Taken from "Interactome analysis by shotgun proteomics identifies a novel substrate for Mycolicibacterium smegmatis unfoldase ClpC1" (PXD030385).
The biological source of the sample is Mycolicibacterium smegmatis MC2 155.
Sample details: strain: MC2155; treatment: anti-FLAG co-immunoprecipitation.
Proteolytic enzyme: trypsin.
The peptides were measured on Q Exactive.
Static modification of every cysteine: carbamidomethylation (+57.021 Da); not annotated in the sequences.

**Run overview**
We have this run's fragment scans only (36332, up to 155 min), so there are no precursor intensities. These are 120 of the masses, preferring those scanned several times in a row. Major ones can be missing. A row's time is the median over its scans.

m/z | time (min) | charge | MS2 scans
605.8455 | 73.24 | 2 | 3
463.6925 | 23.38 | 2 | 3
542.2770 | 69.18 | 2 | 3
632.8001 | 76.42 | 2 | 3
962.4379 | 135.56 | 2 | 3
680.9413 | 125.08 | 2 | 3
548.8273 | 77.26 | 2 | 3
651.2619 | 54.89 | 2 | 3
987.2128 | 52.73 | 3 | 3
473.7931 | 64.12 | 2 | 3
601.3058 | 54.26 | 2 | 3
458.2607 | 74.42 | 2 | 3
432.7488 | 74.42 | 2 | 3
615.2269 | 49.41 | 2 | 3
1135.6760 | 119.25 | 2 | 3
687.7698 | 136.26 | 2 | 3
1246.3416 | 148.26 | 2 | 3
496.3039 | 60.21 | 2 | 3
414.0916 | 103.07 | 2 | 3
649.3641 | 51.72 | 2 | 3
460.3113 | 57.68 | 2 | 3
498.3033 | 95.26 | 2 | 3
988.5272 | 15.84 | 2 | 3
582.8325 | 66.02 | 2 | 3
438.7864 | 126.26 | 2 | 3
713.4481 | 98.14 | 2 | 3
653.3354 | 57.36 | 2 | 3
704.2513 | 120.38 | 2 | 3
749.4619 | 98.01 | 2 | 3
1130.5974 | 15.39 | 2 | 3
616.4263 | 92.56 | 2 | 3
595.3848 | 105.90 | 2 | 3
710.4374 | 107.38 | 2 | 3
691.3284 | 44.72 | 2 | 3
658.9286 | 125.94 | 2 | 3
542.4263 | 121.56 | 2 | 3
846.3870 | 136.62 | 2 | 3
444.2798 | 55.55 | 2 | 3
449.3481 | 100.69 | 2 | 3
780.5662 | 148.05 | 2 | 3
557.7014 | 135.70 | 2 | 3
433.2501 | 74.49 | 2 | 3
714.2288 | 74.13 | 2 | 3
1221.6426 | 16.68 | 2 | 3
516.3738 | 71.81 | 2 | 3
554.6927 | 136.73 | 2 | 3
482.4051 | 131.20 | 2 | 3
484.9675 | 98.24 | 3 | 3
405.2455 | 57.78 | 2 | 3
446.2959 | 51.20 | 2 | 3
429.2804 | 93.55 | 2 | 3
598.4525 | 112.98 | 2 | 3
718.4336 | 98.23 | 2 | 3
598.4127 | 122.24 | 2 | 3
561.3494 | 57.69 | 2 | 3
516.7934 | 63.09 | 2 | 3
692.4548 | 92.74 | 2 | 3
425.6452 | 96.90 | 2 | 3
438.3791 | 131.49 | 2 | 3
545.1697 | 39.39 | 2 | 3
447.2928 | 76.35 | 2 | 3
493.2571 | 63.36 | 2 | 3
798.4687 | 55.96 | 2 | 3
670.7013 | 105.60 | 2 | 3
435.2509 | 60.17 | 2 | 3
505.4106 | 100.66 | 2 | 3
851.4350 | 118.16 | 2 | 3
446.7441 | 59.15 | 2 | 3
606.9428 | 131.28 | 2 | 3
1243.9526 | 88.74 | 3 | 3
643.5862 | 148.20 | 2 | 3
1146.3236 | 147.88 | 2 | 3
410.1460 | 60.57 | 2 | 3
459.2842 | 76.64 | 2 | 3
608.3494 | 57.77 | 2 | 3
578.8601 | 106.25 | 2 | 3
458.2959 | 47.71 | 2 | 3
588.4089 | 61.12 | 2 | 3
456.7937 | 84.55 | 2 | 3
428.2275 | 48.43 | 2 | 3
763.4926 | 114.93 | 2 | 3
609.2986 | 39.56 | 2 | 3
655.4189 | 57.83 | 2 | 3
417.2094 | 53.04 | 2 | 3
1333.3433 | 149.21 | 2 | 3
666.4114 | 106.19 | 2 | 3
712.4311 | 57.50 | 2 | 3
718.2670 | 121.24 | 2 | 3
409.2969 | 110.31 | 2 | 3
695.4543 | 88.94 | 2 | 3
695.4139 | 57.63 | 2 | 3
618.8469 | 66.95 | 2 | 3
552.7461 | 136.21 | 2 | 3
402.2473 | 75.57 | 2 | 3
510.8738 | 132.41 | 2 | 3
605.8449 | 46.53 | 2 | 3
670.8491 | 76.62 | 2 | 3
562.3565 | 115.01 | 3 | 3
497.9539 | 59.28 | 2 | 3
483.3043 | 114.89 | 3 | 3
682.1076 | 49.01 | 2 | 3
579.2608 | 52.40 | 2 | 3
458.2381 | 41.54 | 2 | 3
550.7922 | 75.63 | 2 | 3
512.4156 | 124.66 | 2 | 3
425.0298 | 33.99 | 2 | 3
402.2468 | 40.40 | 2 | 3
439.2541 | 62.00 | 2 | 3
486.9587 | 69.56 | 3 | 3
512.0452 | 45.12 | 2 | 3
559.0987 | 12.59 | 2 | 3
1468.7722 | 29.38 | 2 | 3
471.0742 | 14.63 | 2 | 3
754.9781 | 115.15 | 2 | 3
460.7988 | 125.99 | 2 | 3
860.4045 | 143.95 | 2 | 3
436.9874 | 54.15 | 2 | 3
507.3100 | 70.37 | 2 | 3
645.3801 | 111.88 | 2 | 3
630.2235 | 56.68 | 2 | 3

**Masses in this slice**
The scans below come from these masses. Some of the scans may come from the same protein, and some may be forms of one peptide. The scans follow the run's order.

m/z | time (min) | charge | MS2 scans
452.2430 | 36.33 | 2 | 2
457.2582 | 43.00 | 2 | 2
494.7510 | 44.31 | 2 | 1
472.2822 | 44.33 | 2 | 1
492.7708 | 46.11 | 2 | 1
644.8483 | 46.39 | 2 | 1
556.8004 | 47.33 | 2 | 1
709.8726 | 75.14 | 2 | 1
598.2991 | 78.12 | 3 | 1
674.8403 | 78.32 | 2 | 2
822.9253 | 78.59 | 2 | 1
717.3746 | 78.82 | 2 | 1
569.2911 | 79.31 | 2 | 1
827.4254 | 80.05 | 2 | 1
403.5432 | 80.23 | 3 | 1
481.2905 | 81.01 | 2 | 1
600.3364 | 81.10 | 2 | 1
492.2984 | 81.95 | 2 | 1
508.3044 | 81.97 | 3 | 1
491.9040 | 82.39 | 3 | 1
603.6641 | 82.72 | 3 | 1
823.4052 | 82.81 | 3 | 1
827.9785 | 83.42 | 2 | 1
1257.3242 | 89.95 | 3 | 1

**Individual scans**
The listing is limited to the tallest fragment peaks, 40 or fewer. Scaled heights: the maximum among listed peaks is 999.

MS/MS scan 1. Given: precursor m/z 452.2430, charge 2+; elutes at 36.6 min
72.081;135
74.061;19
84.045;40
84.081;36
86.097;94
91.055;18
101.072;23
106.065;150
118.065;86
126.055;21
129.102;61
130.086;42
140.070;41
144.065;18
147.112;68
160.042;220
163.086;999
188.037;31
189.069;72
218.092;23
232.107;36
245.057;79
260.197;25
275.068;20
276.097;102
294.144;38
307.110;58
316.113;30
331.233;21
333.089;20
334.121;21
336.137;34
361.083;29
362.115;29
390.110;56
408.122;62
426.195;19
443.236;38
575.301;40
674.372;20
Sequences that fit:
* QTVDEALK | 99%
From: Maltose/maltodextrin-binding periplasmic protein (malE, P0AEX9, Escherichia coli)
Annotation: V immonium = 72.081 | T immonium = 74.061 | E-H2O immonium = 84.045 | K-NH3 immonium = 84.081 | L/I immonium = 86.097 | a1 = 101.072 | y1-H2O = 129.102 | y1-NH3 = 130.086 | y1 = 147.112 | y2 = 260.197 | y3 = 331.233 | b4-H2O = 426.195 | p-H2O++ = 443.236 | y5 = 575.301 | y6 = 674.372

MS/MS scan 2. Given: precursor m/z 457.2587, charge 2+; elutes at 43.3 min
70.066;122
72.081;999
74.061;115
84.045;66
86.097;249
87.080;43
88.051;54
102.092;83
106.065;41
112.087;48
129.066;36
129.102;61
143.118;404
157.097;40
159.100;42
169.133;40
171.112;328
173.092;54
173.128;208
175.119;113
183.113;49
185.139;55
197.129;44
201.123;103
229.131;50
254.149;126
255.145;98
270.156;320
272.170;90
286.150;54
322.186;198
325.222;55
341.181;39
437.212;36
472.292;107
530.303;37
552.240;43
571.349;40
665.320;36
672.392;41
Sequences that fit:
* VADGSVLPR | 95%
From: Choline dehydrogenase (MSMEG_3431, A0QXU7)
Annotation: P immonium = 70.066 | V immonium = 72.081 | L/I immonium = 86.097 | R-NH3 immonium = 112.087 | a2 = 143.118 | b2 = 171.112 | y1 = 175.119 | y2-NH3 = 255.145 | y2 = 272.170 | y5 = 571.349

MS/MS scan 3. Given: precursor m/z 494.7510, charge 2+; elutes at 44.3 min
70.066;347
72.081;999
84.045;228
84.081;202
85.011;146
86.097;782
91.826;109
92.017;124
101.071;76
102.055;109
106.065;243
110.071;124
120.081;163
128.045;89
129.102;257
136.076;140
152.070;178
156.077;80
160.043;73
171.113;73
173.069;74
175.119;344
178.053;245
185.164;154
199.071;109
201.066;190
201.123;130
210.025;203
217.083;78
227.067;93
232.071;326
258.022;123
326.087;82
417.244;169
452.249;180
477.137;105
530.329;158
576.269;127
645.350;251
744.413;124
Sequences that fit:
* EDVDIIER | 99%
From: Dihydroxy-acid dehydratase (ilvD, I7FCR6)
Annotation: V immonium = 72.081 | E-H2O immonium = 84.045 | L/I immonium = 86.097 | a1 = 102.055 | y1 = 175.119 | a2 = 217.083 | b2-H2O = 227.067 | y3 = 417.244 | y4 = 530.329 | y5 = 645.350 | y6 = 744.413

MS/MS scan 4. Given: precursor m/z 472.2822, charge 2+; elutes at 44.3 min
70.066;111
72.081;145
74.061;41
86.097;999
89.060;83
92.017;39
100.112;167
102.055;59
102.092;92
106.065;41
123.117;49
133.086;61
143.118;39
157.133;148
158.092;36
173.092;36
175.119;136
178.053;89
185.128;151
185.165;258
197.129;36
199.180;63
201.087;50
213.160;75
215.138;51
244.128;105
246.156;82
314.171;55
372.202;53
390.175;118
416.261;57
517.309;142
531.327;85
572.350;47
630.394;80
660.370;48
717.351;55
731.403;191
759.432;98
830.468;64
Sequences that fit:
* LAEITAAVR | 98%
From: 3-oxoadipate enol-lactone hydrolase (MSMEI_1857, I7G6P9)
Annotation: V immonium = 72.081 | T immonium = 74.061 | L/I immonium = 86.097 | E immonium = 102.055 | a2 = 157.133 | y1-NH3 = 158.092 | TA internal = 173.092 | y1 = 175.119 | b2 = 185.128 | IT-H2O internal = 197.129 | AE internal = 201.087 | IT internal = 215.138 | TAA internal = 244.128 | b3 = 314.171 | y4 = 416.261 | y5 = 517.309 | y6 = 630.394 | y7 = 759.432 | y8 = 830.468

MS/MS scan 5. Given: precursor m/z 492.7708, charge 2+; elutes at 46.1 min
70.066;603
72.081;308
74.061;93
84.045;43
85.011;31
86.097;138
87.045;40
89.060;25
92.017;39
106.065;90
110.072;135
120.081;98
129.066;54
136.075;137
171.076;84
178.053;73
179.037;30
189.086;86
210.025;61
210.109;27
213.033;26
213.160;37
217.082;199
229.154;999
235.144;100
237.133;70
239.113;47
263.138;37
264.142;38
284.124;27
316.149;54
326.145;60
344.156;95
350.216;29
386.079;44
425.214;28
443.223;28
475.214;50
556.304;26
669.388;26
Sequences that fit:
* TDVLIVHTS | 99%
From: UspA domain protein (MSMEI_3722, I7GAK0)
Annotation: V immonium = 72.081 | a1 = 74.061 | L/I immonium = 86.097 | H immonium = 110.072 | a2 = 189.086 | b2 = 217.082 | b3 = 316.149 | y3-H2O = 326.145 | y3 = 344.156 | IVH internal = 350.216 | y4-H2O = 425.214 | y4 = 443.223 | y5 = 556.304 | y6 = 669.388

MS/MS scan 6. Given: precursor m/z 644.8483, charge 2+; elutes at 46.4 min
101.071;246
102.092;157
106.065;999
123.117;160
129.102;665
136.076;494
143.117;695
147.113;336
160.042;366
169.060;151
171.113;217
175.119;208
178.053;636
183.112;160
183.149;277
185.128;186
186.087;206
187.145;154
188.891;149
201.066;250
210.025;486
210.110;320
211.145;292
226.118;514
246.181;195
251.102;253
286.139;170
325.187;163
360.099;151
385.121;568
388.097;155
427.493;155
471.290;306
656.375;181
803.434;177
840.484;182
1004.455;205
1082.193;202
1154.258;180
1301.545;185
Sequences that fit:
* VADYLAANPQVK | 99%
From: Conserved hypothetical membrane protein (MSMEI_0236, I7FVV1)
Annotation: Q immonium = 101.071 | y1-H2O = 129.102 | Y immonium = 136.076 | a2 = 143.117 | y1 = 147.113 | b2 = 171.113 | y2 = 246.181 | b3 = 286.139 | PQV internal = 325.187 | y4 = 471.290 | y6 = 656.375 | y8 = 840.484

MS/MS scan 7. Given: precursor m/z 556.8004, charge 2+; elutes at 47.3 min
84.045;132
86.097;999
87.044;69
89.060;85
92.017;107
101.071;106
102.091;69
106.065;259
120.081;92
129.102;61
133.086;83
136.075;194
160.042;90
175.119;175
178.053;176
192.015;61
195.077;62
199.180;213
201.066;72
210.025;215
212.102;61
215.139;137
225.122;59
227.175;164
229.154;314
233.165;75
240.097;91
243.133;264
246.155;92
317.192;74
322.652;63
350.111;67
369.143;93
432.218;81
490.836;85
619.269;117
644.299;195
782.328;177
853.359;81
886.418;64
Sequences that fit:
* LLIEPDDAAR | 99%
From: Carboxylic ester hydrolase (MSMEG_3667, A0QYI2)
Annotation: E-H2O immonium = 84.045 | L/I immonium = 86.097 | y1 = 175.119 | a2 = 199.180 | b2 = 227.175 | y2 = 246.155 | y3 = 317.192 | y6++ = 322.652 | y4 = 432.218 | y6 = 644.299 | y8 = 886.418

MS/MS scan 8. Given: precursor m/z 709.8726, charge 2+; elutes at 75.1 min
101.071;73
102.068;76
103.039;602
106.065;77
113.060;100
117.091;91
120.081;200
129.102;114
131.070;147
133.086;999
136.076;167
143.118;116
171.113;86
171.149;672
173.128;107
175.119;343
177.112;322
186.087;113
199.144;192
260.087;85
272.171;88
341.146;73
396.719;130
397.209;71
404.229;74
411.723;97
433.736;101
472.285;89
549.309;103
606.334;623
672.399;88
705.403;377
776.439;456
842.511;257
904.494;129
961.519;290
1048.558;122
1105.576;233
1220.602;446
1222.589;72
Sequences that fit:
* VVDGSGQAVGGAFVR | 99%
From: Uncharacterized protein MSMEG_5790/MSMEI_5637 (MSMEG_5790, A0R4D0)
Annotation: Q immonium = 101.071 | F immonium = 120.081 | AV-CO internal = 143.118 | AV internal = 171.113 | a2 = 171.149 | y1 = 175.119 | GQ internal = 186.087 | b2 = 199.144 | DGS internal = 260.087 | y3-NH3 = 404.229 | y5 = 549.309 | y6 = 606.334 | y7 = 705.403 | y8 = 776.439 | y9 = 904.494 | y10 = 961.519 | y11 = 1048.558 | y12 = 1105.576 | y13 = 1220.602

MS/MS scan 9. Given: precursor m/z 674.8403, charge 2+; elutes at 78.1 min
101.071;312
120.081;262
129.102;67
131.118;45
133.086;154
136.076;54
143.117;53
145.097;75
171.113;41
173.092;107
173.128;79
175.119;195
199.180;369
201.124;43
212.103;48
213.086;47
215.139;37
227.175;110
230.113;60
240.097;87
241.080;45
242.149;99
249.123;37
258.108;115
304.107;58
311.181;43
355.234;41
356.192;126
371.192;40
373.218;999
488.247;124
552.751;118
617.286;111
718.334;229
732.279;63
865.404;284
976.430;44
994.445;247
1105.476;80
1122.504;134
Sequences that fit:
* LLQEFTEDPTR | 99%
From: Alpha/beta-fold C-C bond hydrolase (MSMEI_2827, I7G7R3)
Annotation: Q immonium = 101.071 | F immonium = 120.081 | y1 = 175.119 | a2 = 199.180 | DP internal = 213.086 | b2 = 227.175 | QE-CO internal = 230.113 | QE-H2O internal = 240.097 | LQ internal = 242.149 | FT internal = 249.123 | QE internal = 258.108 | b3 = 355.234 | y3-NH3 = 356.192 | LQE internal = 371.192 | y3 = 373.218 | y4 = 488.247 | y9-H2O++ = 552.751 | y5 = 617.286 | y6 = 718.334 | y7 = 865.404 | y8-H2O = 976.430 | y8 = 994.445 | y9-NH3 = 1105.476 | y9 = 1122.504

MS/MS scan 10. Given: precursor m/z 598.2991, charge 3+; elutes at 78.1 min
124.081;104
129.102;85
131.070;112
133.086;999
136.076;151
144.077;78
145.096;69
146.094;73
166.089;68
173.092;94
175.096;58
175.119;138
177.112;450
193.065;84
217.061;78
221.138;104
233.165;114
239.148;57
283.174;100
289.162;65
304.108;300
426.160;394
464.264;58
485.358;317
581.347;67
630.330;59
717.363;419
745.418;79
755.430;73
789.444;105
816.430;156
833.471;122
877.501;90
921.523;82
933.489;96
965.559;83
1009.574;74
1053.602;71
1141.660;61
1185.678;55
Sequences that fit:
* TALADDYNLVSNNIGGR | 90%
From: 3-oxoacyl-acyl-carrier protein reductase FabG4 (fabG4, I7G1P3)
Annotation: Y immonium = 136.076 | a2 = 145.096 | b2 = 173.092 | y1 = 175.119 | y3 = 289.162 | y6 = 630.330 | y7 = 717.363 | y8 = 816.430

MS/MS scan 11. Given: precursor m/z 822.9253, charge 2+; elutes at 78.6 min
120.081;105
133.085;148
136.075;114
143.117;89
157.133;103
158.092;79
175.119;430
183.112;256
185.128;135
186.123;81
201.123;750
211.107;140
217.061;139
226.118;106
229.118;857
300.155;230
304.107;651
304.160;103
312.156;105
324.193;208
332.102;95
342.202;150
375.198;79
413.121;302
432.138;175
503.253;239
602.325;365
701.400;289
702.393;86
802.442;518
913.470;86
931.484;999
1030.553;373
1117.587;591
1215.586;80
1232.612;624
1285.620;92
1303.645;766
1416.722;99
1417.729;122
Sequences that fit:
* EVIADSVETVVQAER | 99%
From: Dihydroxy-acid dehydratase (ilvD, I7FCR6)
Annotation: IA-CO internal = 157.133 | y1-NH3 = 158.092 | y1 = 175.119 | IA internal = 185.128 | a2 = 201.123 | b2-H2O = 211.107 | b2 = 229.118 | IAD internal = 300.155 | y2 = 304.160 | b3-H2O = 324.193 | b3 = 342.202 | y3 = 375.198 | y4 = 503.253 | y5 = 602.325 | y6 = 701.400 | y7 = 802.442 | y8-H2O = 913.470 | y8 = 931.484 | y9 = 1030.553 | y10 = 1117.587 | y11-NH3 = 1215.586 | y11 = 1232.612 | y12 = 1303.645 | y13 = 1416.722 | y13 M+1 = 1417.729

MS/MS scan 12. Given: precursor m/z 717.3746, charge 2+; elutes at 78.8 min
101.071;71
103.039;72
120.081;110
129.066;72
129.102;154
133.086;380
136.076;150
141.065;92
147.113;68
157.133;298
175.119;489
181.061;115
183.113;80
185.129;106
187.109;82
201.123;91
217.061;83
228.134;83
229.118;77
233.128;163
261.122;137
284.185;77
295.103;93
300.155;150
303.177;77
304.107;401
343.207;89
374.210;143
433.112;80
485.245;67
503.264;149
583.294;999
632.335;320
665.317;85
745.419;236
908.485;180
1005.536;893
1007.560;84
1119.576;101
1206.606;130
Sequences that fit:
* AGVSNPYLSQIER | 99%
From: Transcriptional regulator, XRE family protein (MSMEG_0918, A0QQY3)
Annotation: a2 = 101.071 | b2 = 129.066 | Y immonium = 136.076 | y1 = 175.119 | b3 = 228.134 | y5 = 632.335 | y6 = 745.419 | y7 = 908.485 | y8 = 1005.536 | y9 = 1119.576 | y10 = 1206.606

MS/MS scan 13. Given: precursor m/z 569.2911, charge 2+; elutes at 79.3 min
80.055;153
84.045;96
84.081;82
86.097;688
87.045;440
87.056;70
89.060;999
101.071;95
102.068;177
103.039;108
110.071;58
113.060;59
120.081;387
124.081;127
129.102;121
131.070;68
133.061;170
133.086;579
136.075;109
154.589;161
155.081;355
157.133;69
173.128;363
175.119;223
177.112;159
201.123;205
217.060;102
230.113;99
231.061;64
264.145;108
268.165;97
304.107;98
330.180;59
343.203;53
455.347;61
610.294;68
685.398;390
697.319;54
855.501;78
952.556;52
Sequences that fit:
* TVLSFLTQDN | 60%
From: Alpha/beta-fold C-C bond hydrolase (MSMEI_2827, I7G7R3), if the peptide is right
Annotation: Q-NH3 immonium = 84.045 | L/I immonium = 86.097 | N immonium = 87.056 | Q immonium = 101.071 | F immonium = 120.081 | y1 = 133.061 | a2 = 173.128 | b2 = 201.123 | y2-NH3 = 231.061

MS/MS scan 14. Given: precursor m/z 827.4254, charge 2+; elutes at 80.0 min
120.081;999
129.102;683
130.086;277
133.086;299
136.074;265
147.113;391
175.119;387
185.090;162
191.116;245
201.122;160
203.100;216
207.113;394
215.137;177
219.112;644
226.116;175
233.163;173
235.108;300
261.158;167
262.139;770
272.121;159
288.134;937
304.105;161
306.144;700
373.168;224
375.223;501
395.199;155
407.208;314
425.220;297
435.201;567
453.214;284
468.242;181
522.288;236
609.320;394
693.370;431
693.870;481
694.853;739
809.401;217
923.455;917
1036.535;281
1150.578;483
Sequences that fit:
* TTSTINLGASLAEYGR | 90%
From: ATPase involved in chromosome partitioning (Soj family) (MSMEI_3653, I7FF66)
Annotation: Y immonium = 136.074 | y1 = 175.119 | b2-H2O = 185.090 | b2 = 203.100 | a3 = 262.139 | b3-H2O = 272.121 | b4-H2O = 373.168 | y3 = 395.199 | y9 = 923.455 | y10 = 1036.535 | y11 = 1150.578

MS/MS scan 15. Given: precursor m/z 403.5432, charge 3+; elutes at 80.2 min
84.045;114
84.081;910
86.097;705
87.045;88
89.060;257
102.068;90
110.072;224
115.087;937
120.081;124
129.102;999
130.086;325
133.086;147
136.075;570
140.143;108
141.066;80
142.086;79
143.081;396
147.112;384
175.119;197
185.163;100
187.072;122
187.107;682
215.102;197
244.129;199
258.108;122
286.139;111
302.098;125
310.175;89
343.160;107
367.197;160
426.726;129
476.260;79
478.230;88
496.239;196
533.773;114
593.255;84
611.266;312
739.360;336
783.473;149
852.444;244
Sequences that fit:
* AADVLKDEGYK | 99%
From: UspA domain protein (MSMEI_3722, I7GAK0)
Annotation: E-H2O immonium = 84.045 | K-NH3 immonium = 84.081 | L/I immonium = 86.097 | a2 = 115.087 | y1-H2O = 129.102 | y1-NH3 = 130.086 | Y immonium = 136.075 | b2 = 143.081 | y1 = 147.112 | AD internal = 187.072 | DV-CO internal = 187.107 | DV internal = 215.102 | KD internal = 244.129 | b3 = 258.108 | ADV internal = 286.139 | DEG internal = 302.098 | y2 = 310.175 | y3 = 367.197 | y7++ = 426.726 | y8++ = 476.260 | y4-H2O = 478.230 | y4 = 496.239 | y9++ = 533.773 | y5-H2O = 593.255 | y5 = 611.266 | y6 = 739.360 | y7 = 852.444

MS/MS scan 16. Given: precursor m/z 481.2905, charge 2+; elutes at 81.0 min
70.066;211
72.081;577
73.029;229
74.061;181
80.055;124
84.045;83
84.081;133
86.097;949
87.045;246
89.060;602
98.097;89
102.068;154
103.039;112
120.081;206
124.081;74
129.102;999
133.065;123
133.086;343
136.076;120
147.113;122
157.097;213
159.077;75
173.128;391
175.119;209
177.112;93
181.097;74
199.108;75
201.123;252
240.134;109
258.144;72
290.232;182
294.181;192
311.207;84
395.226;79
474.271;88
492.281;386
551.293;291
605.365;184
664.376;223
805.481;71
Sequences that fit:
* GVTVLPTFK | 99%
From: Maltose/maltodextrin-binding periplasmic protein (malE, P0AEX9, Escherichia coli)
Annotation: P immonium = 70.066 | V immonium = 72.081 | T immonium = 74.061 | K-NH3 immonium = 84.081 | L/I immonium = 86.097 | F immonium = 120.081 | a2 = 129.102 | y1 = 147.113 | b2 = 157.097 | VT-CO internal = 173.128 | PT-H2O internal = 181.097 | PT internal = 199.108 | VT internal = 201.123 | b3-H2O = 240.134 | b3 = 258.144 | y2 = 294.181 | y3 = 395.226 | y4-H2O = 474.271 | y4 = 492.281 | y5 = 605.365 | y7 = 805.481

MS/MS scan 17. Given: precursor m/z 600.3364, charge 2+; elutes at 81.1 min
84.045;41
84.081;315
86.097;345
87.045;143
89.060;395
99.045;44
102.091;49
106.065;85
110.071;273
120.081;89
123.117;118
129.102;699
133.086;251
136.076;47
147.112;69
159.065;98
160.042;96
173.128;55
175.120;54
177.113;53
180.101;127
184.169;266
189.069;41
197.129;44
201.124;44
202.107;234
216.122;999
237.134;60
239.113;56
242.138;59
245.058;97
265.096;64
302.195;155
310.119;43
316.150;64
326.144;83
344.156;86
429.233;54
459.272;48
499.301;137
Sequences that fit:
* SKTDVLIVHTS | 60%
From: UspA domain protein (MSMEI_3722, I7GAK0), if the peptide is right
Annotation: K-NH3 immonium = 84.081 | L/I immonium = 86.097 | H immonium = 110.071 | y3-H2O = 326.144 | y3 = 344.156

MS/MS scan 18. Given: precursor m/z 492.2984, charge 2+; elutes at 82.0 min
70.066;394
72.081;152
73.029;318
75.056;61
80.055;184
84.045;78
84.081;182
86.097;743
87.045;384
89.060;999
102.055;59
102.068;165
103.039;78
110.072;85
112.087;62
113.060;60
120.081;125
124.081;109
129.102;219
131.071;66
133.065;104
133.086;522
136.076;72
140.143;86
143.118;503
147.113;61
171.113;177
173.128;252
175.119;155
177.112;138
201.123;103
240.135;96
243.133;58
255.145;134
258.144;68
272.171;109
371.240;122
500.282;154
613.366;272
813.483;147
Sequences that fit:
* GISILEVPR | 99%
From: Uncharacterized tRNA/rRNA methyltransferase MSMEG_6073/MSMEI_5913 (MSMEG_6073, A0R557)
Annotation: P immonium = 70.066 | V immonium = 72.081 | E-H2O immonium = 84.045 | L/I immonium = 86.097 | E immonium = 102.055 | R-NH3 immonium = 112.087 | a2 = 143.118 | b2 = 171.113 | IS-CO internal = 173.128 | y1 = 175.119 | IS internal = 201.123 | b3-H2O = 240.135 | LE internal = 243.133 | y2-NH3 = 255.145 | b3 = 258.144 | y2 = 272.171 | y3 = 371.240 | y4 = 500.282 | y7 = 813.483

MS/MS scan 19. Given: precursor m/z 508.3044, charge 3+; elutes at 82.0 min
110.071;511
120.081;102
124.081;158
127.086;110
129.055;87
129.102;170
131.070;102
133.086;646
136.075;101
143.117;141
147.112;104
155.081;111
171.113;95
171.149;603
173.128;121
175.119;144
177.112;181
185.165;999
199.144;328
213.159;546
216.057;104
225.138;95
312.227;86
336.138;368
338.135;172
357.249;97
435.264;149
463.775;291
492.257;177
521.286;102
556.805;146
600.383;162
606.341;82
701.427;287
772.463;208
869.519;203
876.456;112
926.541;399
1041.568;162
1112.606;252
Sequences that fit:
* LVVVADGPATSRPLK | 99%
From: Anti-sigma factor antagonist (MSMEG_6127, A0R5B0)
Annotation: GP-CO internal = 127.086 | y1-H2O = 129.102 | VA-CO internal = 143.117 | y1 = 147.112 | GP internal = 155.081 | VA internal = 171.113 | VV-CO internal = 171.149 | a2 = 185.165 | VV internal = 199.144 | b2 = 213.159 | b3 = 312.227 | y3 = 357.249 | y8++ = 435.264 | y9++ = 463.775 | y10++ = 521.286 | y11++ = 556.805 | y5 = 600.383 | y12++ = 606.341 | y6 = 701.427 | y7 = 772.463 | y8 = 869.519 | y9 = 926.541 | y10 = 1041.568 | y11 = 1112.606

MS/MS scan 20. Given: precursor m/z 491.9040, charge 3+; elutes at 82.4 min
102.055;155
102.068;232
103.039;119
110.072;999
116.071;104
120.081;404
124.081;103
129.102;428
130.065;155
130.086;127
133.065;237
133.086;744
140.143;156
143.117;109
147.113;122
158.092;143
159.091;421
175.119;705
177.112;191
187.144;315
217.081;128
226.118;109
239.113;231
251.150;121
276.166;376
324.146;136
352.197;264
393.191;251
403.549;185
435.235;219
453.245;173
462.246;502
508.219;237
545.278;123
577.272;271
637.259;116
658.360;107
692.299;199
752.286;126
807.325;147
Sequences that fit:
* TLHTITDDDWTR | 99%
From: Enhanced intracellular survival protein (MSMEG_3513, A0QY29)
Annotation: H immonium = 110.072 | y1-NH3 = 158.092 | W immonium = 159.091 | y1 = 175.119 | a2 = 187.144 | TD internal = 217.081 | HT internal = 239.113 | LH internal = 251.150 | y2 = 276.166 | b3 = 352.197 | b4-H2O = 435.235 | b4 = 453.245 | y3 = 462.246 | y4 = 577.272 | y5 = 692.299 | y6 = 807.325

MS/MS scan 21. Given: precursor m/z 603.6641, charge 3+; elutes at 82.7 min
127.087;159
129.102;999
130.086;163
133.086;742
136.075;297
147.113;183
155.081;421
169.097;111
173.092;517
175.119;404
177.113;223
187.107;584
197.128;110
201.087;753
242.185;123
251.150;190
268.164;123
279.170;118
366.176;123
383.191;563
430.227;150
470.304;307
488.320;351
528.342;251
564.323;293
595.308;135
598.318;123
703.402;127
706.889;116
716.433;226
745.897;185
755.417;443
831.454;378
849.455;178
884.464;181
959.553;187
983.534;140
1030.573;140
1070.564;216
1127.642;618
Sequences that fit:
* AEVPGIDPAKDIDITVR | 99%
From: Heat shock protein hspX (hspX, I7FFV0)
Annotation: PG-CO internal = 127.087 | PG internal = 155.081 | PA internal = 169.097 | a2 = 173.092 | y1 = 175.119 | VP internal = 197.128 | b2 = 201.087 | PGI internal = 268.164 | EVPG internal = 383.191 | y4-H2O = 470.304 | y4 = 488.320 | y10++ = 564.323 | b12-NH3++ = 595.308 | y13++ = 706.889 | y6 = 716.433 | y14++ = 755.417 | y7 = 831.454 | y8 = 959.553 | y10 = 1127.642

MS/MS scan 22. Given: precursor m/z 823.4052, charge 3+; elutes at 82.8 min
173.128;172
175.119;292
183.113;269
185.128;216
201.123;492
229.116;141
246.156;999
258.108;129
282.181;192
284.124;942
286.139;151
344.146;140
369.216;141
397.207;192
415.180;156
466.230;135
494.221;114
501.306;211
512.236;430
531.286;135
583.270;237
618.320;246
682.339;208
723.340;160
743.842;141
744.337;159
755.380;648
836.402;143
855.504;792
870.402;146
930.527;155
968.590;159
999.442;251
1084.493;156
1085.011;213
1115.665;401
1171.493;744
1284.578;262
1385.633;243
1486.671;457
Sequences that fit:
* ISVPADLDAVTTIGDEDHSGIDAR at M+1 | 99%
From: Beta-lactamase (MSMEG_6575, A0R6J9)
Annotation: a2 = 173.128 | y1 = 175.119 | b2-H2O = 183.113 | b2 = 201.123 | DL internal = 229.116 | y2 = 246.156 | b3-H2O = 282.181 | PAD internal = 284.124 | DAV internal = 286.139 | DLD internal = 344.146 | PADL internal = 397.207 | ADLD internal = 415.180 | PADLD internal = 512.236 | y5 = 531.286 | PADLDA internal = 583.270 | y6 = 618.320 | y21+++ = 723.340 | y14++ = 743.842 | y7 = 755.380 | y8 = 870.402 | y9 = 999.442 | y21++ = 1084.493 | y11 = 1171.493 | y12 = 1284.578 | y13 = 1385.633 | y14 = 1486.671

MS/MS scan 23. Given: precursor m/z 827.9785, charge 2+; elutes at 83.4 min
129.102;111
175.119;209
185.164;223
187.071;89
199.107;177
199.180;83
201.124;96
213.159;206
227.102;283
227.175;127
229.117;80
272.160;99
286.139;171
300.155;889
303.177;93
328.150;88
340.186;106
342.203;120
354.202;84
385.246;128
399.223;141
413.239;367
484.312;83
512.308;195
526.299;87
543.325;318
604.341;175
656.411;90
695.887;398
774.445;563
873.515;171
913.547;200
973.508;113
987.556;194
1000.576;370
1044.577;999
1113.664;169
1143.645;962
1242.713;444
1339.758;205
Sequences that fit:
* ADLLVVGNVGLSTIAGR | 99%
From: UspA domain protein (MSMEI_3722, I7GAK0)
Annotation: y1 = 175.119 | LV-CO internal = 185.164 | b2 = 187.071 | LL-CO internal = 199.180 | LS internal = 201.124 | LV internal = 213.159 | LL internal = 227.175 | DL internal = 229.117 | a3 = 272.160 | b3 = 300.155 | y3 = 303.177 | DLL internal = 342.203 | a4 = 385.246 | b4 = 413.239 | a5 = 484.312 | b5 = 512.308 | y6 = 604.341 | y8 = 774.445 | y9 = 873.515 | y10 = 987.556 | y11 = 1044.577 | y12 = 1143.645 | y13 = 1242.713

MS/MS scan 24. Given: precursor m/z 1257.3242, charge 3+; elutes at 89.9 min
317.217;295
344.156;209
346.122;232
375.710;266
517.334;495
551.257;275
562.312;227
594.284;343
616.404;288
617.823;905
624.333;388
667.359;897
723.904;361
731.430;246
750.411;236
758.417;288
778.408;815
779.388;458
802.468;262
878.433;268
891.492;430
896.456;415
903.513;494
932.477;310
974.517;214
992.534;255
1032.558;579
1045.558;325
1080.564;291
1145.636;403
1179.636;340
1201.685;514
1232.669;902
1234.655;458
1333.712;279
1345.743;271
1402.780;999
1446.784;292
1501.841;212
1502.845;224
Sequences that fit:
* FFAAPGTWTVRALSSAGNGNVTVAPTGAGIHEVDVKVA at M+2 | 35%
From: Uncharacterized protein MSMEG_5790/MSMEI_5637 (MSMEG_5790, A0R4D0), if the peptide is right
Annotation: y3 = 317.217 | b11++ = 617.823 | b8 = 878.433 | y9-NH3 = 992.534 | b11 = 1234.655 | y15-NH3 = 1446.784

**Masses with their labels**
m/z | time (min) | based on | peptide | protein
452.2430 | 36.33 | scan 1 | QTVDEALK | malE
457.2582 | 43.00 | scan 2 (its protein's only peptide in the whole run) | VADGSVLPR | Choline dehydrogenase (A0QXU7) (rests on one peptide)
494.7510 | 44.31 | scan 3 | EDVDIIER | ilvD
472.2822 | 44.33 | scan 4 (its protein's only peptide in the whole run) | LAEITAAVR | 3-oxoadipate enol-lactone hydrolase (I7G6P9) (rests on one peptide)
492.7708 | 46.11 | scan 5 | TDVLIVHTS | UspA domain protein (I7GAK0)
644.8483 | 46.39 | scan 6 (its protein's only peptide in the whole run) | VADYLAANPQVK | Conserved hypothetical membrane protein (I7FVV1) (rests on one peptide)
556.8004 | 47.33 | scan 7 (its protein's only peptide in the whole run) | LLIEPDDAAR | Carboxylic ester hydrolase (A0QYI2) (rests on one peptide)
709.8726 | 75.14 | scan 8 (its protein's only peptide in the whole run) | VVDGSGQAVGGAFVR | MSMEG_5790 (rests on one peptide)
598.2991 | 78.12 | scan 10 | TALADDYNLVSNNIGGR | fabG4
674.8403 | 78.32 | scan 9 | LLQEFTEDPTR | Alpha/beta-fold C-C bond hydrolase (I7G7R3)
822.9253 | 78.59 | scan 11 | EVIADSVETVVQAER | ilvD
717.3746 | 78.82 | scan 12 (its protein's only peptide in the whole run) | AGVSNPYLSQIER | Transcriptional regulator, XRE family protein (A0QQY3) (rests on one peptide)
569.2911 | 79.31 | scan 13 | TVLSFLTQDN (uncertain) | Alpha/beta-fold C-C bond hydrolase (I7G7R3), if the peptide is right
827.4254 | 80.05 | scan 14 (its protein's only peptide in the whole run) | TTSTINLGASLAEYGR | ATPase involved in chromosome partitioning (Soj family) (I7FF66) (rests on one peptide)
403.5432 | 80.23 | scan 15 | AADVLKDEGYK | UspA domain protein (I7GAK0)
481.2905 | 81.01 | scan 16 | GVTVLPTFK | malE
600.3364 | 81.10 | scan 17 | SKTDVLIVHTS (uncertain) | UspA domain protein (I7GAK0), if the peptide is right
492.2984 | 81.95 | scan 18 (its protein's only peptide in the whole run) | GISILEVPR | MSMEG_6073 (rests on one peptide)
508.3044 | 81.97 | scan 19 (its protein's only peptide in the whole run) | LVVVADGPATSRPLK | Anti-sigma factor antagonist (A0R5B0) (rests on one peptide)
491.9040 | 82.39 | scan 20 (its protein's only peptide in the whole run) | TLHTITDDDWTR | Enhanced intracellular survival protein (A0QY29) (rests on one peptide)
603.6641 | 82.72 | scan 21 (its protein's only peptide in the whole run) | AEVPGIDPAKDIDITVR | hspX (rests on one peptide)
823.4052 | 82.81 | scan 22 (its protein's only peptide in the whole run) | ISVPADLDAVTTIGDEDHSGIDAR at M+1 | Beta-lactamase (A0R6J9) (rests on one peptide)
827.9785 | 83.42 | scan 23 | ADLLVVGNVGLSTIAGR | UspA domain protein (I7GAK0)
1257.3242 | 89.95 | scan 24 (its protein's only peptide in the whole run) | FFAAPGTWTVRALSSAGNGNVTVAPTGAGIHEVDVKVA at M+2 (only a guess) | MSMEG_5790, if the peptide is right (rests on one peptide)

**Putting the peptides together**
- Scans 1 and 16: 2 peptides of Maltose/maltodextrin-binding periplasmic protein (malE, P0AEX9, Escherichia coli). These scans cover residues 269-277 and 381-388 of its 396 residues.
- Scans 3 and 11: 2 peptides of Dihydroxy-acid dehydratase (ilvD, I7FCR6). These scans cover residues 109-123 and 194-201 of its 571 residues.
- Scans 5, 15 and 23: 3 peptides of UspA domain protein (MSMEI_3722, I7GAK0). These scans cover residues 50-60, 108-124 and 139-147 of its 147 residues. Scan 17 may belong here too.